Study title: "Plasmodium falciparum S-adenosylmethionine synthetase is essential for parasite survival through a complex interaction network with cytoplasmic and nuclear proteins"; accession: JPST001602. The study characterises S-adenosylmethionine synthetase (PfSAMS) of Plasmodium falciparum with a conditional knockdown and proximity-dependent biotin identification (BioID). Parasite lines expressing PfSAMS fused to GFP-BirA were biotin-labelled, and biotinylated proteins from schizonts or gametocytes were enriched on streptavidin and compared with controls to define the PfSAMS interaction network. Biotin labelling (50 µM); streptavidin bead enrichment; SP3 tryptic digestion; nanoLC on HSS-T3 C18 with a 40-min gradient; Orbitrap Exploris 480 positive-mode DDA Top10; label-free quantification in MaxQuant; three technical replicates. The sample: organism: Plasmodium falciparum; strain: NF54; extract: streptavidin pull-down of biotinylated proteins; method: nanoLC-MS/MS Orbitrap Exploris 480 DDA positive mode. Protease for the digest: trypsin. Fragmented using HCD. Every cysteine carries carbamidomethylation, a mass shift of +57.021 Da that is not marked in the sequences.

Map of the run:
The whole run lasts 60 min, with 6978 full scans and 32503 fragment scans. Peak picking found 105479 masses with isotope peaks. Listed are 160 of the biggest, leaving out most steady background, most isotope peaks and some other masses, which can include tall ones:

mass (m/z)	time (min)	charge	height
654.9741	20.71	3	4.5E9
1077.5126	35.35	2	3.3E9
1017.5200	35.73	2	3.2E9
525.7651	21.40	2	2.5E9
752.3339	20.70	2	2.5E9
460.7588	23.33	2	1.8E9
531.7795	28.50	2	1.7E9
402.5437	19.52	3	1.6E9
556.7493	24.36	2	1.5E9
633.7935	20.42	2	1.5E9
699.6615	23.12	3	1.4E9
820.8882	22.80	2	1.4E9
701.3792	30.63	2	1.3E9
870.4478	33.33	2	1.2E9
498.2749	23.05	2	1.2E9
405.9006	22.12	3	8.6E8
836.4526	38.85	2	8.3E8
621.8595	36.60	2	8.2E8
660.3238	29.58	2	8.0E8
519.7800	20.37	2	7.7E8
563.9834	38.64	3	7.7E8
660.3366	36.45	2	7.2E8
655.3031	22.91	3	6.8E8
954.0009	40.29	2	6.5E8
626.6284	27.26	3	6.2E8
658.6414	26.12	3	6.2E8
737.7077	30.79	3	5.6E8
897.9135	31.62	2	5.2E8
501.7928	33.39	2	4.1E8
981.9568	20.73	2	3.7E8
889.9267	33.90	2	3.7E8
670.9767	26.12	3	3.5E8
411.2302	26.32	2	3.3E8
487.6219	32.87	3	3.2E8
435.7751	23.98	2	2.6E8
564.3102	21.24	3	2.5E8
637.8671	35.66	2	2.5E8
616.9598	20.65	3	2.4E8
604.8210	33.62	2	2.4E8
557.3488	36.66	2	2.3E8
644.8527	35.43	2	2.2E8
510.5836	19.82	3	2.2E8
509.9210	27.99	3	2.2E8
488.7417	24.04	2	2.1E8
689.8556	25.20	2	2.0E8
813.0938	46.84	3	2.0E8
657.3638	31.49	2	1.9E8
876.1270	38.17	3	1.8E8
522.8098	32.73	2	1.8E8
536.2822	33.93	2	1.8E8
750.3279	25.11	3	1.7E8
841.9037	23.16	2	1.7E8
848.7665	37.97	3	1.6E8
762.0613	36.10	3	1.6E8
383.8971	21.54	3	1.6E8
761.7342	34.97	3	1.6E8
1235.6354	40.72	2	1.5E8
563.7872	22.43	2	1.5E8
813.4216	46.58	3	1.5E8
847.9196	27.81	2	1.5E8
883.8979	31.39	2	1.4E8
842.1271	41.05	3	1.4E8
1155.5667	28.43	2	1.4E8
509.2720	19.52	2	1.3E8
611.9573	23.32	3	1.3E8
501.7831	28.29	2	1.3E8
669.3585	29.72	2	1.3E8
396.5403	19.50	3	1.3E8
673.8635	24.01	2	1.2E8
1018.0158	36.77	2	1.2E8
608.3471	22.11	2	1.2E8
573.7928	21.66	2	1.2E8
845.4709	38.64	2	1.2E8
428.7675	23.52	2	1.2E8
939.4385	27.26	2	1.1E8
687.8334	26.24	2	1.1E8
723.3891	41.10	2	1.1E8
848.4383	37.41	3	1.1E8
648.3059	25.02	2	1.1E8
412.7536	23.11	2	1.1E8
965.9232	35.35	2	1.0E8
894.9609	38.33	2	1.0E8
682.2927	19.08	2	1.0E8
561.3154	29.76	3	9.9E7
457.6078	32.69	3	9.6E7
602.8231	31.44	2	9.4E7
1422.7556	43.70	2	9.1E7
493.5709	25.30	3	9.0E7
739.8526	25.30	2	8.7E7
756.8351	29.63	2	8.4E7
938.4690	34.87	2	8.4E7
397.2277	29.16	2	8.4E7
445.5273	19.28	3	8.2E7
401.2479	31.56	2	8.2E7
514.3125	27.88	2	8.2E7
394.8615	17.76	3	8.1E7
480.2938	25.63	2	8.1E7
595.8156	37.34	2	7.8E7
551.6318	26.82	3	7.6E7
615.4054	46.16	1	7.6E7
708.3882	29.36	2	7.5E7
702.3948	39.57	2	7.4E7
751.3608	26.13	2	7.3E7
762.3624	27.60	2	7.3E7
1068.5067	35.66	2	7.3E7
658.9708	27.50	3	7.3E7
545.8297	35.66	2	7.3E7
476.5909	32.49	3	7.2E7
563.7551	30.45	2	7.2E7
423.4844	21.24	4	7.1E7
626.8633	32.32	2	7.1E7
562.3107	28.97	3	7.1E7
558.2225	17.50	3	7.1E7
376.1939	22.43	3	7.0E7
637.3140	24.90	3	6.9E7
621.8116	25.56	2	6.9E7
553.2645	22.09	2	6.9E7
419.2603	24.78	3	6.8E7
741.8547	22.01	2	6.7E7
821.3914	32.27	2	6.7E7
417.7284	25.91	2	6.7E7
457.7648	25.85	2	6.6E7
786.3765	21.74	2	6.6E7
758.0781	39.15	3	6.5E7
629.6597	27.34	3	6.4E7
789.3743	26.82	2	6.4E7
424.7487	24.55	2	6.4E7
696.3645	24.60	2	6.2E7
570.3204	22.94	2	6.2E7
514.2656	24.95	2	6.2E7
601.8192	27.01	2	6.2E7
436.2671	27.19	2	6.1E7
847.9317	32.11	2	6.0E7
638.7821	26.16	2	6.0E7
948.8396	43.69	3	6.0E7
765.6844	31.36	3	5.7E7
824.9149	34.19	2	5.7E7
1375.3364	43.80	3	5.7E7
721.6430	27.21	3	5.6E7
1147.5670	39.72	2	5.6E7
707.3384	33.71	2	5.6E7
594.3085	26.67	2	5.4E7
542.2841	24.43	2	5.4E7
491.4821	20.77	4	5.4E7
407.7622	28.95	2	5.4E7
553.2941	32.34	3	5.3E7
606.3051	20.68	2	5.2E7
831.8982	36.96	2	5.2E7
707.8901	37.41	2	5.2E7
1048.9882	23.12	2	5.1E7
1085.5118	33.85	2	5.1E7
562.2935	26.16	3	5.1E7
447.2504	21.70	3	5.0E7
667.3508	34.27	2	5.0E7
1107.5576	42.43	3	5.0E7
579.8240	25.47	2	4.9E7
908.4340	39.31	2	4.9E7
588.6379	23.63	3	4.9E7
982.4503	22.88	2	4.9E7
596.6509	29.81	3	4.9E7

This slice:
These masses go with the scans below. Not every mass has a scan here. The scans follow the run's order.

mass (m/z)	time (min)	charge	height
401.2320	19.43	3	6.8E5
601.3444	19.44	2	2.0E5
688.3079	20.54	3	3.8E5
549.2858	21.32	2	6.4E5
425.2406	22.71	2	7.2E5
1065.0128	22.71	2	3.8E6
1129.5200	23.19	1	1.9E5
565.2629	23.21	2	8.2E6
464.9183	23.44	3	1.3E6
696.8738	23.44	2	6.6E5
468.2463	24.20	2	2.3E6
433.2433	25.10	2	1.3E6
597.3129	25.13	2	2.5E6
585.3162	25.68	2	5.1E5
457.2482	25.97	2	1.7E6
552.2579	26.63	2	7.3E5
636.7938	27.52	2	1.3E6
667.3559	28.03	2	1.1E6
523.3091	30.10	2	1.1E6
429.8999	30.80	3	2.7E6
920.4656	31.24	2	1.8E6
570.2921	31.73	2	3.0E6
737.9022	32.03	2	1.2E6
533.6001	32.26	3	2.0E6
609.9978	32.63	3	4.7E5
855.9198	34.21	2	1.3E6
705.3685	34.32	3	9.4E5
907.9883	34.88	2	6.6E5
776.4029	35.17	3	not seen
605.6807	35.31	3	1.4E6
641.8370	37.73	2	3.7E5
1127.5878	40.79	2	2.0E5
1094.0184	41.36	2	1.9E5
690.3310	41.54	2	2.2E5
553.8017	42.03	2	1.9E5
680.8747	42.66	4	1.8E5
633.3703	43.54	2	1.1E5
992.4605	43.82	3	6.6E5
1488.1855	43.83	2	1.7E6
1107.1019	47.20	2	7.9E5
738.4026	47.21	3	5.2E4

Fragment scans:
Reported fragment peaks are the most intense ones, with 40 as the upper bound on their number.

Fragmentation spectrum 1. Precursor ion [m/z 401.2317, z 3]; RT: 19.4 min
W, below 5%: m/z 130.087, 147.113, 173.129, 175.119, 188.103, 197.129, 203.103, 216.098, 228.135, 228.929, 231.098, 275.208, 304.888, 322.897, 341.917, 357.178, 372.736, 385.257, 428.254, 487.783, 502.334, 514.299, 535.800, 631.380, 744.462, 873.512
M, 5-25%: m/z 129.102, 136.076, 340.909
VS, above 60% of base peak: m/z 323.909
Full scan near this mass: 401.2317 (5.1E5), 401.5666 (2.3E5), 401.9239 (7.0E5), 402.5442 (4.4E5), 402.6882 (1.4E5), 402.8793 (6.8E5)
Marked peaks: {"147.113": "y1", "275.208": "y2", "502.334": "y4", "631.380": "y5", "744.462": "y6", "372.736": "y6 2+", "873.512": "y7", "487.783": "y8 2+", "228.135": "b2", "129.102": "y1-H2O", "130.087": "y1-NH3", "428.254": "y7-H2O 2+", "535.800": "y9-H2O 2+"}
Assignment: INTELENIKK
Est. probability: 90%

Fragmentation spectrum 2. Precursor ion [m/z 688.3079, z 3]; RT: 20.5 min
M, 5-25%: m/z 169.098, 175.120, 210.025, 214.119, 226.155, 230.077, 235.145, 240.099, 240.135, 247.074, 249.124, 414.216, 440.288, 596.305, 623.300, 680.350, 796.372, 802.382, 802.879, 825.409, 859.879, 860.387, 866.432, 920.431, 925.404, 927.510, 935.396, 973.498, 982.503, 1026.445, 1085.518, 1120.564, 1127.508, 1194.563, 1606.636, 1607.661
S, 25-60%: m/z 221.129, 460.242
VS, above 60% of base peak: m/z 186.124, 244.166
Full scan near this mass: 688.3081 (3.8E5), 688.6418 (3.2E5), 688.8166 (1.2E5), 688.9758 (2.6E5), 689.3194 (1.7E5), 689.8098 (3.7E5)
Marked peaks: {"244.166": "y2", "440.288": "y4", "927.510": "y8", "859.879": "y15 2+", "925.404": "y16 2+", "214.119": "b2", "226.155": "y2-H2O", "186.124": "a2", "230.077": "int(DN)", "247.074": "int(MD)", "860.387": "y15 2+ isotope"}
Assignment: NVMDDSDNNMTEKEPVPK
Est. probability: 90%

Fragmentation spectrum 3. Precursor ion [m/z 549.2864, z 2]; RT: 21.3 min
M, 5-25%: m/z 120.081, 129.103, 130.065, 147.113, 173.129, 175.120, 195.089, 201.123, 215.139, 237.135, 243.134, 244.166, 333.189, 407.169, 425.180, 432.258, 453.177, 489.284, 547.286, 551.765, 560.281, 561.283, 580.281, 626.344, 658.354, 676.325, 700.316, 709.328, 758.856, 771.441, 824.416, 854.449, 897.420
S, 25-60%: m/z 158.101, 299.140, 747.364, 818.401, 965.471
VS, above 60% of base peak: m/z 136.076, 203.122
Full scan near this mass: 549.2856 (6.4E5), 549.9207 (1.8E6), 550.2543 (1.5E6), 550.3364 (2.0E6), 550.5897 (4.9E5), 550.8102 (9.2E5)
Marked peaks: {"147.113": "y1", "244.166": "y2", "658.354": "y6", "771.441": "y7", "129.103": "y1-H2O", "299.140": "a2", "136.076": "imm(Y)"}
Assignment: YYINSNVPK
Est. probability: 98%
Likely also present: MVEEGHFAAEDVASR, 3+, precursor 549.92. Ions: y1 175.120, y3 333.189, y4 432.258, y5 547.286, y6 676.325, y7 747.364, y8 818.401, y9 965.471

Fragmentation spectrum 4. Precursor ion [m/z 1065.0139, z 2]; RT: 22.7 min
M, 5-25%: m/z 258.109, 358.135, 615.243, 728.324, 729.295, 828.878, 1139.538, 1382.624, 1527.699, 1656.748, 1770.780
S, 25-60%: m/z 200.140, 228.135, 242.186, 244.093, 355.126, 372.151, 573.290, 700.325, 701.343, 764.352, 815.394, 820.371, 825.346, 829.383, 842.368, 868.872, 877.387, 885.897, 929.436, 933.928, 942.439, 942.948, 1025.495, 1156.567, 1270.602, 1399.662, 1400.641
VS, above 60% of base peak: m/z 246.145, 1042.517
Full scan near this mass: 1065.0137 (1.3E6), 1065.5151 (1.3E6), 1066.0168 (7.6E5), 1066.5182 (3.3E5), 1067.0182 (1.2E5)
Marked peaks: {"246.145": "y2", "242.186": "b2", "573.290": "b5", "701.343": "b6", "815.394": "b7", "929.436": "b8", "1042.517": "b9", "1156.567": "b10", "1270.602": "b11", "1399.662": "b12", "700.325": "b12 2+", "1527.699": "b13", "764.352": "b13 2+", "1656.748": "b14", "828.878": "b14 2+", "1770.780": "b15", "885.897": "b15 2+", "942.439": "b16 2+", "228.135": "y2-H2O", "1025.495": "b9-NH3", "1139.538": "b10-NH3", "1382.624": "b12-NH3", "820.371": "b14-NH3 2+", "877.387": "b15-NH3 2+", "933.928": "b16-NH3 2+", "244.093": "int(DQ)", "258.109": "int(EQ)", "358.135": "int(DQN)", "372.151": "int(NEQ)", "829.383": "b14 2+ isotope", "942.948": "b16 2+ isotope"}
Assignment: LKSEDQNNINNEQENILN
Est. probability: 99%

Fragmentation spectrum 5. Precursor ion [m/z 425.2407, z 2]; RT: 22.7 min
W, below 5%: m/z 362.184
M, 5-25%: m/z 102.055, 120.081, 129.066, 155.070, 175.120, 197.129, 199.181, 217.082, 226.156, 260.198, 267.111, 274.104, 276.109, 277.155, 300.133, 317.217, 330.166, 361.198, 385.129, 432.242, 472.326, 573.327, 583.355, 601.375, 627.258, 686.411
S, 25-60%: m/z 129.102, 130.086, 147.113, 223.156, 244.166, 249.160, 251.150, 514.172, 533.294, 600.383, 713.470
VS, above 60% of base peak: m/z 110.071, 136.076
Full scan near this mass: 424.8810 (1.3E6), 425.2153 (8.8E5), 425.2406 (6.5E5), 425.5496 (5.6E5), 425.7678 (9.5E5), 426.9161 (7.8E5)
Marked peaks: {"147.113": "y1", "244.166": "y2", "573.327": "y5", "686.411": "y6", "277.155": "b2", "129.102": "y1-H2O", "130.086": "y1-NH3", "226.156": "y2-H2O", "249.160": "a2", "330.166": "int(LDT)", "136.076": "imm(Y)"}
Assignment: YLDTIPK
Est. probability: 98%
Likely also present: SCHELITDGLK, 3+, precursor 424.88. Ions: y2 260.198, y3 317.217, b3 385.129, b4 514.172, y5 533.294, b5 627.258

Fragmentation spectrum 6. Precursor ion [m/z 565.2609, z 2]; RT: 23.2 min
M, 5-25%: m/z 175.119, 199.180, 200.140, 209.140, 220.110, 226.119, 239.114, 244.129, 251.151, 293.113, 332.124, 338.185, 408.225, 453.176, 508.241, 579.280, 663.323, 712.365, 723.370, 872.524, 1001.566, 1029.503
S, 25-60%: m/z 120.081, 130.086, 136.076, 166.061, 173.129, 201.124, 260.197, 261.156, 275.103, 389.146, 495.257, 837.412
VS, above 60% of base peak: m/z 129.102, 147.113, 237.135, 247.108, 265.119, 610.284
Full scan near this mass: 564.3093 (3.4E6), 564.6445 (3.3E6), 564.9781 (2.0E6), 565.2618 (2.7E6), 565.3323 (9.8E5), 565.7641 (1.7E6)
Marked peaks: {"147.113": "y1", "261.156": "y2", "408.225": "y3", "495.257": "y4", "610.284": "y5", "723.370": "y6", "837.412": "y7", "293.113": "b2", "129.102": "y1-H2O", "130.086": "y1-NH3", "244.129": "y2-NH3", "275.103": "b2-H2O", "389.146": "b3-H2O", "265.119": "a2", "120.081": "imm(F)", "136.076": "imm(Y)"}
Assignment: EYNIDSFNK
Est. probability: 99%

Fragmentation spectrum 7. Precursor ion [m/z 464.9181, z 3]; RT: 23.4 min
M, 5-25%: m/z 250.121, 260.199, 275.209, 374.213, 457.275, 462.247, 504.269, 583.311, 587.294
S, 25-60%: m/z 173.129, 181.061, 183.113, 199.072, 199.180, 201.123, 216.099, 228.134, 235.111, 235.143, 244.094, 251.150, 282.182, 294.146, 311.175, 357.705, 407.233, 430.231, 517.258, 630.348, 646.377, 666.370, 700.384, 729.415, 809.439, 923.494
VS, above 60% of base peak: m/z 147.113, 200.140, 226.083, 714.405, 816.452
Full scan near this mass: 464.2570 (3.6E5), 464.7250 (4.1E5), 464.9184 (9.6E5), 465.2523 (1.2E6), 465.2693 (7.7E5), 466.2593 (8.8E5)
Marked peaks: {"147.113": "y1", "275.209": "y2", "646.377": "y5", "809.439": "y6", "923.494": "y7", "462.247": "y7 2+", "244.094": "b2", "226.083": "b2-H2O", "216.099": "a2"}
Assignment: ENIINYEEIKK
Est. probability: 99%

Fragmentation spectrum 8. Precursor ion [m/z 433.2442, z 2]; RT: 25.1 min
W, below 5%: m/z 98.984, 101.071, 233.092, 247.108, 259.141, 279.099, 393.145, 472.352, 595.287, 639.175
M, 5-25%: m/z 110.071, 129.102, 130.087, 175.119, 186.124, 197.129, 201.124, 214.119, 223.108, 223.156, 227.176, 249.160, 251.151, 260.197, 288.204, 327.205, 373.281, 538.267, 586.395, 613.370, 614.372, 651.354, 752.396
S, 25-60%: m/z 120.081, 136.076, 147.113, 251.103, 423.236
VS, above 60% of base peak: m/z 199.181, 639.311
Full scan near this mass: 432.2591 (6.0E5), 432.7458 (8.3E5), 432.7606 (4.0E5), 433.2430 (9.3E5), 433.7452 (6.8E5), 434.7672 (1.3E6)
Marked peaks: {"175.119": "y1", "423.236": "y3", "538.267": "y4", "639.311": "y5", "752.396": "y6", "227.176": "b2", "259.141": "y2-NH3", "199.181": "a2", "120.081": "imm(F)"}
Assignment: LITDFTR
Est. probability: 99%

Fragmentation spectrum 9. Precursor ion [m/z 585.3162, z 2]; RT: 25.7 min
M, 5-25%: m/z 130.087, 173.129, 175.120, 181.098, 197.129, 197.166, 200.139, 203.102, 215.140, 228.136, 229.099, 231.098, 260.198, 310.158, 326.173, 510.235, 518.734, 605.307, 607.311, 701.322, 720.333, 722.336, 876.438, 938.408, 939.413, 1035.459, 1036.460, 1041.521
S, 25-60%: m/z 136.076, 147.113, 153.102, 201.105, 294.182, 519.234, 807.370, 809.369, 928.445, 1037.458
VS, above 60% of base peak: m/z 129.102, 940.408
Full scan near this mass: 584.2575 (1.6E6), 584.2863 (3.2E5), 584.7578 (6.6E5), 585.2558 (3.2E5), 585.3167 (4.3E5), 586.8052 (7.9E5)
Marked peaks: {"147.113": "y1", "294.182": "y2", "701.322": "y5", "928.445": "y7", "1041.521": "y8", "876.438": "b7", "129.102": "y1-H2O", "130.087": "y1-NH3", "136.076": "imm(Y)"}
Assignment: KINLYEDFK
Est. probability: 99%
Likely also present: MPMSDEMLGR, 2+, precursor 583.76. Ions: y1 175.120, b2 229.099, y5 605.307, y6 720.333, y7 807.370, y8 938.408, y9 1035.459

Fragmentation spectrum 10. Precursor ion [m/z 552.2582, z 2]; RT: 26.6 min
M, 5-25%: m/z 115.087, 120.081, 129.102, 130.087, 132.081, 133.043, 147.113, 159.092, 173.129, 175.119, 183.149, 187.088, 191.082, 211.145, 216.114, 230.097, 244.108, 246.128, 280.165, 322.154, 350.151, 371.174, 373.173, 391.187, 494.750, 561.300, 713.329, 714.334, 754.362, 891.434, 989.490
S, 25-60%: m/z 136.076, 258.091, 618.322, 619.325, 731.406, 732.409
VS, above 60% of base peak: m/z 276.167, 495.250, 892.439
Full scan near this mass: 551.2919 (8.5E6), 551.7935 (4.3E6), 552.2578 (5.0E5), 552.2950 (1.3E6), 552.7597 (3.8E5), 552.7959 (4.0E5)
Marked peaks: {"147.113": "y1", "391.187": "y3", "754.362": "y6", "350.151": "b2", "713.329": "b5", "129.102": "y1-H2O", "130.087": "y1-NH3", "373.173": "y3-H2O", "322.154": "a2", "136.076": "imm(Y)", "159.092": "imm(W)"}
Assignment: YWYSIEDK
Est. probability: 90%

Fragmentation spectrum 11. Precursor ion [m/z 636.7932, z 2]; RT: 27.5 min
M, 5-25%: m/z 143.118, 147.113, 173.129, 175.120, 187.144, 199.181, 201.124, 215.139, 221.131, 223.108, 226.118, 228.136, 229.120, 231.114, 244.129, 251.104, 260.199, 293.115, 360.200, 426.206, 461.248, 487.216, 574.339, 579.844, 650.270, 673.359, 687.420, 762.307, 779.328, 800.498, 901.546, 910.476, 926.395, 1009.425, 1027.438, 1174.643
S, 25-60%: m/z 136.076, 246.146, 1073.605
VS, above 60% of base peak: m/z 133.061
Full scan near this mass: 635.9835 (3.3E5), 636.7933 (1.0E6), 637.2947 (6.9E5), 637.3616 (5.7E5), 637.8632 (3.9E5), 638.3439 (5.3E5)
Marked peaks: {"133.061": "y1", "246.146": "y2", "244.129": "b2", "487.216": "b4", "779.328": "b6", "926.395": "b7", "1027.438": "b8", "228.136": "y2-H2O", "229.120": "y2-NH3", "226.118": "b2-H2O", "1009.425": "b8-H2O", "187.144": "int(TL-CO)", "215.139": "int(TL)", "293.115": "int(EY)", "136.076": "imm(Y)"}
Assignment: DKNEYEFTLN
Est. probability: 99%

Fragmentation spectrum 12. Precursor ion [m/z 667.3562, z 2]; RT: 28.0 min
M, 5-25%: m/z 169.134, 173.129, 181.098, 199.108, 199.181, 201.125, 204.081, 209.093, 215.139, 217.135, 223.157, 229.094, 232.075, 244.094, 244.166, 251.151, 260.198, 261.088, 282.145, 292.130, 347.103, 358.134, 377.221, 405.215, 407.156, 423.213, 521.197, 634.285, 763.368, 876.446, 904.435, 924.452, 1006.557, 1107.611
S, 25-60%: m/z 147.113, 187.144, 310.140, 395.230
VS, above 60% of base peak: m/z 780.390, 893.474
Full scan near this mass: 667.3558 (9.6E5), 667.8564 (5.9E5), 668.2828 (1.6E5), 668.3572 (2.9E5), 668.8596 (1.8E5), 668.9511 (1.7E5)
Marked peaks: {"147.113": "y1", "260.198": "y2", "780.390": "y6", "893.474": "y7", "1006.557": "y8", "1107.611": "y9", "763.368": "y6-NH3", "876.446": "y7-NH3", "209.093": "b2-H2O", "310.140": "b3-H2O", "199.108": "a2", "187.144": "int(TL-CO)", "215.139": "int(TL)", "229.094": "int(NN)", "244.094": "int(NE)", "358.134": "int(NNE)", "407.156": "int(NEY)", "521.197": "int(NNEY)"}
Assignment: EPTLINNEYIK
Est. probability: 99%

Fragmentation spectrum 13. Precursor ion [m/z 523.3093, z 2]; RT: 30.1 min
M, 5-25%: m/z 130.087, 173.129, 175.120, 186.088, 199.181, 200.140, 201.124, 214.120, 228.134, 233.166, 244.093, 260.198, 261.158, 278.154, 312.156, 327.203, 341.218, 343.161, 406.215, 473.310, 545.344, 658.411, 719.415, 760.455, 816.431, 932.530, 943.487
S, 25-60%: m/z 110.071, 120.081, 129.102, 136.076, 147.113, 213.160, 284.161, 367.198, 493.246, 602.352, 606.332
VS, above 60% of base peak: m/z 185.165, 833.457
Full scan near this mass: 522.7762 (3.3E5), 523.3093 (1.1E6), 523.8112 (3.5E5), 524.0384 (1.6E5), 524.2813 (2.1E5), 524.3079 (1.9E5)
Marked peaks: {"147.113": "y1", "278.154": "y2", "406.215": "y3", "493.246": "y4", "606.332": "y5", "719.415": "y6", "833.457": "y7", "932.530": "y8", "213.160": "b2", "327.203": "b3", "129.102": "y1-H2O", "130.087": "y1-NH3", "816.431": "y7-NH3", "185.165": "a2", "173.129": "int(IS-CO)", "200.140": "int(NL-CO)", "201.124": "int(IS)", "214.120": "int(VN)", "228.134": "int(NL)", "341.218": "int(NLI)"}
Assignment: IVNLISQMK
Est. probability: 99%

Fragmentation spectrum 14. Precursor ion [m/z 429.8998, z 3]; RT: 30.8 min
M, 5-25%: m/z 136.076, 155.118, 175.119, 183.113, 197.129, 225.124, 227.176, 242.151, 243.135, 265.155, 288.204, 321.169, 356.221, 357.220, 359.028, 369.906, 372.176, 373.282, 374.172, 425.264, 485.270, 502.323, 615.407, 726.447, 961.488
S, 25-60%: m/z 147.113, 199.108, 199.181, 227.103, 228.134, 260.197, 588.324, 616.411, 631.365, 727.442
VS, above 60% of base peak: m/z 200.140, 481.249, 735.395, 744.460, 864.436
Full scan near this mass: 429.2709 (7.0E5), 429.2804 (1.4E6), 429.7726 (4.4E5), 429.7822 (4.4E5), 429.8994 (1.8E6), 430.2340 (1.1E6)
Marked peaks: {"175.119": "y1", "288.204": "y2", "425.264": "y3", "588.324": "y4", "735.395": "y5", "864.436": "y6", "961.488": "y7", "481.249": "y7 2+", "321.169": "y7 3+", "228.134": "b2", "200.140": "a2", "197.129": "int(VP)", "199.108": "int(PE-CO)", "227.103": "int(PE)", "374.172": "int(PEF)", "136.076": "imm(Y)"}
Assignment: NLVPEFYHLR
Est. probability: 99%

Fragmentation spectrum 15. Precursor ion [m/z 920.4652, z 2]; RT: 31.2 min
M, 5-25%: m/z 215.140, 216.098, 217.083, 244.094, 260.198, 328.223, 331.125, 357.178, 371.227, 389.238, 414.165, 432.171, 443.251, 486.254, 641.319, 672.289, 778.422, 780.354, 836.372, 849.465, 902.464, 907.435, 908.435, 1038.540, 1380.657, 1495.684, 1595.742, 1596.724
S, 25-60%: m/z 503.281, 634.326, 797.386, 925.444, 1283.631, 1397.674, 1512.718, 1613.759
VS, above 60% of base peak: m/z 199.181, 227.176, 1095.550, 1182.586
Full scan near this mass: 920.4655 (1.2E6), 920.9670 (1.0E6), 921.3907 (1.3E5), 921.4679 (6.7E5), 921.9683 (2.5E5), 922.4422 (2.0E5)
Marked peaks: none
Assignment: unknown

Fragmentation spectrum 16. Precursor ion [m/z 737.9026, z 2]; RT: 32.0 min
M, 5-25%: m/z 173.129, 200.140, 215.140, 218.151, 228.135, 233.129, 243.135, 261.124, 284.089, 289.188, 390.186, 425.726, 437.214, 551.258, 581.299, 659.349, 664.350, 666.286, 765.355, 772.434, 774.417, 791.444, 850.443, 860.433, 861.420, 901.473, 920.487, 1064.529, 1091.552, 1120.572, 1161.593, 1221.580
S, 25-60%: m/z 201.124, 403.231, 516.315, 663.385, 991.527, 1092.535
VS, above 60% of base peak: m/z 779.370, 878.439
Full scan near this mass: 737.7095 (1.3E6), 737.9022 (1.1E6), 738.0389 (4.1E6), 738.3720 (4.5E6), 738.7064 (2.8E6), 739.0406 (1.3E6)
Marked peaks: {"659.349": "y6", "772.434": "y7", "901.473": "y8", "1161.593": "y10", "581.299": "y10 2+", "201.124": "b2", "173.129": "a2"}
Assignment: SLLPYEIVNNQGK
Est. probability: 95%

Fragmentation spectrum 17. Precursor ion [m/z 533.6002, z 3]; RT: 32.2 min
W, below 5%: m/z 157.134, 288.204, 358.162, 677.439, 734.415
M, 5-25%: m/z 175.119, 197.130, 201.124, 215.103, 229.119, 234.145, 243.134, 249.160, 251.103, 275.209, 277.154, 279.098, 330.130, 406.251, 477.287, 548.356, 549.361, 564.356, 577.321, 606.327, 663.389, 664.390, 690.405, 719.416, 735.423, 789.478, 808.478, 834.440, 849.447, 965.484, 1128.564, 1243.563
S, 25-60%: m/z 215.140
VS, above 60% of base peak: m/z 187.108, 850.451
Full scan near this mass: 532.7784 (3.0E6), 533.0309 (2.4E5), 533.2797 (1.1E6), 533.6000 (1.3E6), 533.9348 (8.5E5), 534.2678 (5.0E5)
Marked peaks: {"275.209": "y2", "406.251": "y3", "477.287": "y4", "606.327": "y5", "719.416": "y6", "834.440": "y7", "965.484": "y8", "1243.563": "y10", "243.134": "b2", "215.140": "a2", "358.162": "int(ELD)"}
Assignment: LELDYMDIEAMKK
Est. probability: 99%
Likely also present: DVDADLFIR, 2+, precursor 532.28. Ions: y1 175.119, b2 215.103, y2 288.204, b3 330.130, y4 548.356, y5 663.389, y7 849.447

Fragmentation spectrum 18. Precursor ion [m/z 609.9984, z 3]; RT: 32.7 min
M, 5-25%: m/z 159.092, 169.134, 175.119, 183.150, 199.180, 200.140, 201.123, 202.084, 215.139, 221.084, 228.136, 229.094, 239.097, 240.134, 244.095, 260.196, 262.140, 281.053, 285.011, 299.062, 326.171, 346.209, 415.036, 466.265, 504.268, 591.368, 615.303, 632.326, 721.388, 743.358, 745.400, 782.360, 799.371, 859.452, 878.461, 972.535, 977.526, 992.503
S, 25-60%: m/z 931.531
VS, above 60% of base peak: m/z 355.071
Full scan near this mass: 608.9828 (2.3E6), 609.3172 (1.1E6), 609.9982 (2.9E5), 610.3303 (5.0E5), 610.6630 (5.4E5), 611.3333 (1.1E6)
Marked peaks: {"262.140": "y2", "504.268": "y4", "632.326": "y5", "745.400": "y6", "859.452": "y7", "972.535": "y8", "743.358": "b6", "615.303": "y5-NH3", "240.134": "b2-H2O"}
Assignment: EKEINELLNIQLEDK
Est. probability: 99%

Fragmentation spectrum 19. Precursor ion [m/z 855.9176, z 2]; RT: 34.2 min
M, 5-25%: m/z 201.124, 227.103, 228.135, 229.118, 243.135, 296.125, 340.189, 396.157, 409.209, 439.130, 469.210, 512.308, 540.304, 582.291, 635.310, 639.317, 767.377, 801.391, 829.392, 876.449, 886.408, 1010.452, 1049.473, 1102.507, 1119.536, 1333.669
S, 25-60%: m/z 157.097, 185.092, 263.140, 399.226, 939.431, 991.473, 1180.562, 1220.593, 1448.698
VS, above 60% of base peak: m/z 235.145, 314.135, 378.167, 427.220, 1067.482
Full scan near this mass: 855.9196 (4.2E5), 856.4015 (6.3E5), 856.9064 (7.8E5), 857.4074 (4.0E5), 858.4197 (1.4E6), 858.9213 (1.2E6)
Marked peaks: {"635.310": "y5", "876.449": "y7", "991.473": "y8", "1119.536": "y9", "1220.593": "y10", "1333.669": "y11", "1448.698": "y12", "263.140": "b2", "378.167": "b3", "1102.507": "y9-NH3", "235.145": "a2"}
Assignment: YVDLTQDQIDELMK
Est. probability: 99%

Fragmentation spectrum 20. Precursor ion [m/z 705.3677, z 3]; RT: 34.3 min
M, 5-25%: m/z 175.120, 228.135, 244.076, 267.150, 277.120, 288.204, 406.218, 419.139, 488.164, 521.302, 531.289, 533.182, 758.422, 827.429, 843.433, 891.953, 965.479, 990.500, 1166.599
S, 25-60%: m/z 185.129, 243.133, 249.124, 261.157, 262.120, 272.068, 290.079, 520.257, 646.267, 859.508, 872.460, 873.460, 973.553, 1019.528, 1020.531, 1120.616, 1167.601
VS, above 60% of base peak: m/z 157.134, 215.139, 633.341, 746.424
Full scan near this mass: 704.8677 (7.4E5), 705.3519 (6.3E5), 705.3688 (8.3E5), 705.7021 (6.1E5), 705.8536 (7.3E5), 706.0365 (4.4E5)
Marked peaks: {"261.157": "y2", "521.302": "y4", "827.429": "y14 2+", "891.953": "y15 2+", "965.479": "y16 2+", "185.129": "b2", "157.134": "a2"}
Assignment: AIFEEDYADKVNVVFINK
Est. probability: 90%
Likely also present: EIFFNNINELR, 2+, precursor 704.87. Ions: y1 175.120, b2 243.133, y2 288.204, y4 531.289, y7 872.460, y8 1019.528, y9 1166.599

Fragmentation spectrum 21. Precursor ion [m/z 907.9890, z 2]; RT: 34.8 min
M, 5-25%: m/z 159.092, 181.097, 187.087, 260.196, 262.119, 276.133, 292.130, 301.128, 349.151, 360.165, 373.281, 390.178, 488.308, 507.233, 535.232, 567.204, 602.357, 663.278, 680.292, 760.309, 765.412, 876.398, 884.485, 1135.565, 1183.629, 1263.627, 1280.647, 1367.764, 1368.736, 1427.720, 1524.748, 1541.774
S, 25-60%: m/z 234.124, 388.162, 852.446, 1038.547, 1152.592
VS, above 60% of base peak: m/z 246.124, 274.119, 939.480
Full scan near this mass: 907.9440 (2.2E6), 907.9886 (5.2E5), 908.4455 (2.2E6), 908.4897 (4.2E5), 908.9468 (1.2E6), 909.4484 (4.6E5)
Marked peaks: {"884.485": "y8", "1183.629": "y11", "1367.764": "y13", "292.130": "b2", "349.151": "b3", "274.119": "b2-H2O"}
Assignment: YQGVAIGEIGPLNINEK
Est. probability: 90%

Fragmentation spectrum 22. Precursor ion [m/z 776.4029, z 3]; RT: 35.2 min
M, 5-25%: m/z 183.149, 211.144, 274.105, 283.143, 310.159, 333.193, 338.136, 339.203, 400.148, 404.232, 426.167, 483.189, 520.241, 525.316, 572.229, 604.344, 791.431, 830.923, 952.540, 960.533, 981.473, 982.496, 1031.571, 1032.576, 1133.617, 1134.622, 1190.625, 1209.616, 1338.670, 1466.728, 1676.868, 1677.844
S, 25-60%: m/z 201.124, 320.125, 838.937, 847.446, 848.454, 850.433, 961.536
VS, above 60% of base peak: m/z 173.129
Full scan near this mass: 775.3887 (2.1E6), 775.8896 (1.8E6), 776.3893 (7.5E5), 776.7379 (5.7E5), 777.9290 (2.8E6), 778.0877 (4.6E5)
Marked peaks: {"525.316": "y4", "982.496": "y8", "1209.616": "y10", "1338.670": "y11", "1466.728": "y12", "1676.868": "y14", "838.937": "y14 2+", "201.124": "b2", "520.241": "b5-H2O", "173.129": "a2", "320.125": "int(SSY-H2O)", "338.136": "int(SSY)", "339.203": "int(PIQ)"}
Assignment: SLSSYIPIQENLDNLDHIQK
Est. probability: 90%

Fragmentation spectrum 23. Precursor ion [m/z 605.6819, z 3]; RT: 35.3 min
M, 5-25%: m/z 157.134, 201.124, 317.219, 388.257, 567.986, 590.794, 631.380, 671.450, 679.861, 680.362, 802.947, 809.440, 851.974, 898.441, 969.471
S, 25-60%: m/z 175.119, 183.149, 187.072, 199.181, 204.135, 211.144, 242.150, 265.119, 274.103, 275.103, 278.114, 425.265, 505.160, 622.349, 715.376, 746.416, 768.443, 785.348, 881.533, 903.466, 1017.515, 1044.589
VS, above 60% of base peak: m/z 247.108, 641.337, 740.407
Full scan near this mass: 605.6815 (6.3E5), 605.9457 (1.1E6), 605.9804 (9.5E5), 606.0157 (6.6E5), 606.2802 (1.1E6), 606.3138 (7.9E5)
Marked peaks: {"204.135": "y2", "317.219": "y3", "388.257": "y4", "671.450": "y7", "746.416": "y14 2+", "802.947": "y15 2+", "567.986": "y16 3+", "211.144": "b2", "768.443": "b7-H2O", "183.149": "a2", "242.150": "int(AIG)"}
Assignment: IPLLEGYKDN[Deamidated]GIIAIGK
Est. probability: 80%
Competing matches: none of these, 20%

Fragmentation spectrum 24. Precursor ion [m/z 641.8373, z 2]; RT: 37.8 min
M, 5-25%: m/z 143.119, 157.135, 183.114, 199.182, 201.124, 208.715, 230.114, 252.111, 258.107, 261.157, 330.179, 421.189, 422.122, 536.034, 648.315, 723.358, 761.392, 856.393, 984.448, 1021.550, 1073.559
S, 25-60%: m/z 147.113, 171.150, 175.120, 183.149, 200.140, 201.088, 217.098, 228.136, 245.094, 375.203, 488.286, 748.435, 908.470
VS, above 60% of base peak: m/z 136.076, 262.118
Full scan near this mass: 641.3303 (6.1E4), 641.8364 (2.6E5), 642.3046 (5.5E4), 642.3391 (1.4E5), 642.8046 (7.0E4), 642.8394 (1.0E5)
Marked peaks: {"147.113": "y1", "261.157": "y2", "488.286": "y4", "748.435": "y6", "908.470": "y7", "1021.550": "y8", "262.118": "b2", "375.203": "b3", "245.094": "b2-NH3", "421.189": "int(ICF)"}
Assignment: FNICFLNLNK
Est. probability: 99%

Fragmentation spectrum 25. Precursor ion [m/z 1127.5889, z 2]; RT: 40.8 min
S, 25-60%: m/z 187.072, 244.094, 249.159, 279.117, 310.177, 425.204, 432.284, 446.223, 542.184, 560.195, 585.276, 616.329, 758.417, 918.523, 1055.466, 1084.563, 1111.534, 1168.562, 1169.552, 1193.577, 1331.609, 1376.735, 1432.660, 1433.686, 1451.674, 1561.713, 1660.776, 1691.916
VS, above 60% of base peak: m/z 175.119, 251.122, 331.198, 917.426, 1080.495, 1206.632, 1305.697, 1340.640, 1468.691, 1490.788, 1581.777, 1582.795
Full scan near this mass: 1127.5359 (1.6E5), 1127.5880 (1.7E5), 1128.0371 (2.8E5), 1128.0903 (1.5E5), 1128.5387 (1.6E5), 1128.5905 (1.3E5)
Marked peaks: {"432.284": "y4", "918.523": "y8", "1206.632": "y11", "1305.697": "y12", "1376.735": "y13", "1490.788": "y14", "1433.686": "b14", "249.159": "a2"}
Assignment: YITGESINAVSNSPFLEALTK
Est. probability: 90%

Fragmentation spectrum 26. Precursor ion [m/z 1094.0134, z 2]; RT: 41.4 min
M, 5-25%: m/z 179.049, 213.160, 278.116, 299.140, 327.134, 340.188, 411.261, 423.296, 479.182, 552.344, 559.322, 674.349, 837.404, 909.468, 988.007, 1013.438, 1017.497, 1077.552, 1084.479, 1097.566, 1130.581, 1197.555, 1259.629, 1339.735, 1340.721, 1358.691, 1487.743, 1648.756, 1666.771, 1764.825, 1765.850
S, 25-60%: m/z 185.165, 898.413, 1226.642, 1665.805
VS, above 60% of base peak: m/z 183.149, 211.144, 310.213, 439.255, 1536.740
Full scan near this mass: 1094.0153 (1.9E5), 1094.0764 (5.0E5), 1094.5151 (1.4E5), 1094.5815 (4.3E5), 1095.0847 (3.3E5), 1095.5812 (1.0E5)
Marked peaks: {"559.322": "y5", "674.349": "y6", "1097.566": "y9", "327.134": "b2", "299.140": "a2"}
Assignment: YYFEELNMFIYN[Deamidated]GNIQK
Est. probability: 85%
Competing matches: none of these, 15%

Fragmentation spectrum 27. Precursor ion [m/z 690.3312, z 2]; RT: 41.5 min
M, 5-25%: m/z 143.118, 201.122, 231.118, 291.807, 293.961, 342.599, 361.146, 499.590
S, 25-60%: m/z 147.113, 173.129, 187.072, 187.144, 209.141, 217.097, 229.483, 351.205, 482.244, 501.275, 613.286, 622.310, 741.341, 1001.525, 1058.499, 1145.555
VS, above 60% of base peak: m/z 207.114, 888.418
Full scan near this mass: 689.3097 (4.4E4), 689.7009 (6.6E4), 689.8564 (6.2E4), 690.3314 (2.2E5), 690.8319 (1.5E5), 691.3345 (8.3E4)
Marked peaks: {"147.113": "y1", "351.205": "y3", "482.244": "y4", "613.286": "y5", "741.341": "y6", "888.418": "y7", "1058.499": "y9", "1145.555": "y10", "217.097": "b2-H2O", "361.146": "b4-H2O", "207.114": "a2"}
Assignment: FSSGIFQMMGFK
Est. probability: 99%

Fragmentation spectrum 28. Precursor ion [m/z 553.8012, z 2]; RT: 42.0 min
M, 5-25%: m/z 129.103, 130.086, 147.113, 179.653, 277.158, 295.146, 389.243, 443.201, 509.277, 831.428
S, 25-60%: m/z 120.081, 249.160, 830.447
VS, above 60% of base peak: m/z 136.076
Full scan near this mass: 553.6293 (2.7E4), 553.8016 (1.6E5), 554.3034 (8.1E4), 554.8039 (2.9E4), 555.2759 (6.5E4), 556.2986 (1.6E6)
Marked peaks: {"147.113": "y1", "389.243": "y3", "830.447": "y6", "277.158": "b2", "831.428": "b6", "129.103": "y1-H2O", "130.086": "y1-NH3", "249.160": "a2", "295.146": "int(FF)", "120.081": "imm(F)", "136.076": "imm(Y)"}
Assignment: IYFFFLEK
Est. probability: 95%

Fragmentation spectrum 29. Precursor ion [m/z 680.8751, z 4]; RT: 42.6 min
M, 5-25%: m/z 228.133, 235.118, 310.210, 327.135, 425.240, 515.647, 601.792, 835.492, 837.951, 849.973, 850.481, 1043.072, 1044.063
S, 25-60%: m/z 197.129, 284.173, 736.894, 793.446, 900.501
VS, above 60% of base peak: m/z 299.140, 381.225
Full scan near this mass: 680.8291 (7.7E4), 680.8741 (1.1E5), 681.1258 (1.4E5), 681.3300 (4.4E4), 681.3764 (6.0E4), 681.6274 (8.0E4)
Marked peaks: {"284.173": "y2", "381.225": "y3", "835.492": "y7", "736.894": "y13 2+", "793.446": "y14 2+", "849.973": "y15 2+", "900.501": "y16 2+", "1043.072": "y19 2+", "327.135": "b2", "299.140": "a2", "197.129": "int(PV)", "235.118": "int(PH)", "425.240": "int(PVIN[Deamidated])", "850.481": "y15 2+ isotope"}
Assignment: YYPVIN[Deamidated]GITLLGDHSQIDLLLPHK
Est. probability: 90%

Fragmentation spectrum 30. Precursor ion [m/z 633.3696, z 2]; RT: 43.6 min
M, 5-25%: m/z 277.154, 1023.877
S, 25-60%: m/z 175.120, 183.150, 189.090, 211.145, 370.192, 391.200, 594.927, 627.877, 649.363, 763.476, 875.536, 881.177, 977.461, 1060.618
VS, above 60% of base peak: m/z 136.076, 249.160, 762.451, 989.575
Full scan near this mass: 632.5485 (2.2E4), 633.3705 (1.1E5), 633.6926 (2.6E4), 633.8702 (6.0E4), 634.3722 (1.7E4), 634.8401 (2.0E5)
Marked peaks: {"175.120": "y1", "649.363": "y5", "762.451": "y6", "875.536": "y7", "989.575": "y8", "277.154": "b2", "391.200": "b3", "249.160": "a2", "136.076": "imm(Y)"}
Assignment: LYNIIFDVIR
Est. probability: 99%

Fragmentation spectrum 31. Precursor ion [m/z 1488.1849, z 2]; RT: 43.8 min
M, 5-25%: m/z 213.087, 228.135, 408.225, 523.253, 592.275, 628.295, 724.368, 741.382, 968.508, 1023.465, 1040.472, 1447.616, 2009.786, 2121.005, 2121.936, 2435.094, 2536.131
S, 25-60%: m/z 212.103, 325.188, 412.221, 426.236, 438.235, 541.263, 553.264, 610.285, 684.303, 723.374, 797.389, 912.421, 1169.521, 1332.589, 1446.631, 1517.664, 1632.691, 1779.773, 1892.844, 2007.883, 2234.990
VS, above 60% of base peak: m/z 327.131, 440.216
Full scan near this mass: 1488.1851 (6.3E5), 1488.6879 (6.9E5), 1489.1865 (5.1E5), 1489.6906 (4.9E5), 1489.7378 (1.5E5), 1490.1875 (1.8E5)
Marked peaks: {"438.235": "y3", "553.264": "y4", "684.303": "y5", "797.389": "y6", "912.421": "y7", "1040.472": "y8", "1169.521": "y9", "1332.589": "y10", "1446.631": "y11", "1517.664": "y12", "1632.691": "y13", "1779.773": "y14", "1892.844": "y15", "2007.883": "y16", "2234.990": "y18", "2435.094": "y20", "213.087": "b2", "327.131": "b3", "440.216": "b4", "541.263": "b5", "628.295": "b6", "741.382": "b7", "968.508": "b9", "523.253": "b5-H2O", "610.285": "b6-H2O", "723.374": "b7-H2O", "412.221": "a4", "212.103": "int(PN)", "228.135": "int(NI)", "325.188": "int(PNI)", "426.236": "int(PNIT)"}
Assignment: DPNITSINLDLFDANYEQDLMDYQK
Est. probability: 99%

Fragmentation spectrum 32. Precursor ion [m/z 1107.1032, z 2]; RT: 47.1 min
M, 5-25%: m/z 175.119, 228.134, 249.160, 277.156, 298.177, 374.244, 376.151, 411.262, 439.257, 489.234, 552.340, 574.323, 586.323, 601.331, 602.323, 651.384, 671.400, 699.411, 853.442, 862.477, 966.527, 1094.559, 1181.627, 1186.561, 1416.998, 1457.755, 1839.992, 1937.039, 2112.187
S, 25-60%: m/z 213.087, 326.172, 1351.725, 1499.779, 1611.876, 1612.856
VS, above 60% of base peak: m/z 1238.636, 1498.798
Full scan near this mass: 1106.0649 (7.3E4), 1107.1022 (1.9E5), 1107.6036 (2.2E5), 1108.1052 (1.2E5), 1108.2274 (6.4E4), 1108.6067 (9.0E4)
Marked peaks: {"175.119": "y1", "651.384": "y5", "853.442": "y7", "966.527": "y8", "1181.627": "y10", "1238.636": "y11", "1351.725": "y12", "1498.798": "y13", "1611.876": "y14", "1839.992": "y16", "1937.039": "y17", "277.156": "b2", "489.234": "b4", "602.323": "b5", "862.477": "b7", "249.160": "a2", "574.323": "a5", "213.087": "int(PD)", "326.172": "int(PDI)", "374.244": "int(IIF)", "376.151": "int(YPD)", "439.257": "int(PDII)", "586.323": "int(PDIIF)", "699.411": "int(PDIIFL)"}
Assignment: IYPDIIFLGSQISDSYLLR
Est. probability: 99%

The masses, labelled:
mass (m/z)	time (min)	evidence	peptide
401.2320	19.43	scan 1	INTELENIKK
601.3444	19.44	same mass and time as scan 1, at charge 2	INTELENIKK
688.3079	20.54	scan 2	NVMDDSDNNMTEKEPVPK
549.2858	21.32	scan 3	YYINSNVPK
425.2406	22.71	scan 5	YLDTIPK
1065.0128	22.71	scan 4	LKSEDQNNINNEQENILN
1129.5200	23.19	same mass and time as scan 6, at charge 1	EYNIDSFNK
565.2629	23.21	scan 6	EYNIDSFNK
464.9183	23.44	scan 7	ENIINYEEIKK
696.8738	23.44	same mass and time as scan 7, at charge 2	ENIINYEEIKK
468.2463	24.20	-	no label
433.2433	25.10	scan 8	LITDFTR
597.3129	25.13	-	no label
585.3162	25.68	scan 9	KINLYEDFK
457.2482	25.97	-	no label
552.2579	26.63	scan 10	YWYSIEDK
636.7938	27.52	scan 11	DKNEYEFTLN
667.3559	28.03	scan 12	EPTLINNEYIK
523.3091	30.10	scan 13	IVNLISQMK
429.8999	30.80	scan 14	NLVPEFYHLR
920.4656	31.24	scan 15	no label
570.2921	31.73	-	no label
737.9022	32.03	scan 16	SLLPYEIVNNQGK
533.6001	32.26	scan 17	LELDYMDIEAMKK
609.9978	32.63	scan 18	EKEINELLNIQLEDK
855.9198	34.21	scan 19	YVDLTQDQIDELMK
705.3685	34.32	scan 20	AIFEEDYADKVNVVFINK
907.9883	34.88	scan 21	YQGVAIGEIGPLNINEK
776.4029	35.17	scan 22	SLSSYIPIQENLDNLDHIQK
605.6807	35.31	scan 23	IPLLEGYKDN[Deamidated]GIIAIGK (uncertain)
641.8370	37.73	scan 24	FNICFLNLNK
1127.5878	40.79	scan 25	YITGESINAVSNSPFLEALTK
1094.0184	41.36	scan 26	YYFEELNMFIYN[Deamidated]GNIQK
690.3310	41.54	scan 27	FSSGIFQMMGFK
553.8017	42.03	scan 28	IYFFFLEK
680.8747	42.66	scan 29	YYPVIN[Deamidated]GITLLGDHSQIDLLLPHK
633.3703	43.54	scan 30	LYNIIFDVIR
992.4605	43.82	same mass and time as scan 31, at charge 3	DPNITSINLDLFDANYEQDLMDYQK
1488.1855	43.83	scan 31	DPNITSINLDLFDANYEQDLMDYQK
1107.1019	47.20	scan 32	IYPDIIFLGSQISDSYLLR
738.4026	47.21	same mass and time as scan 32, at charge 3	IYPDIIFLGSQISDSYLLR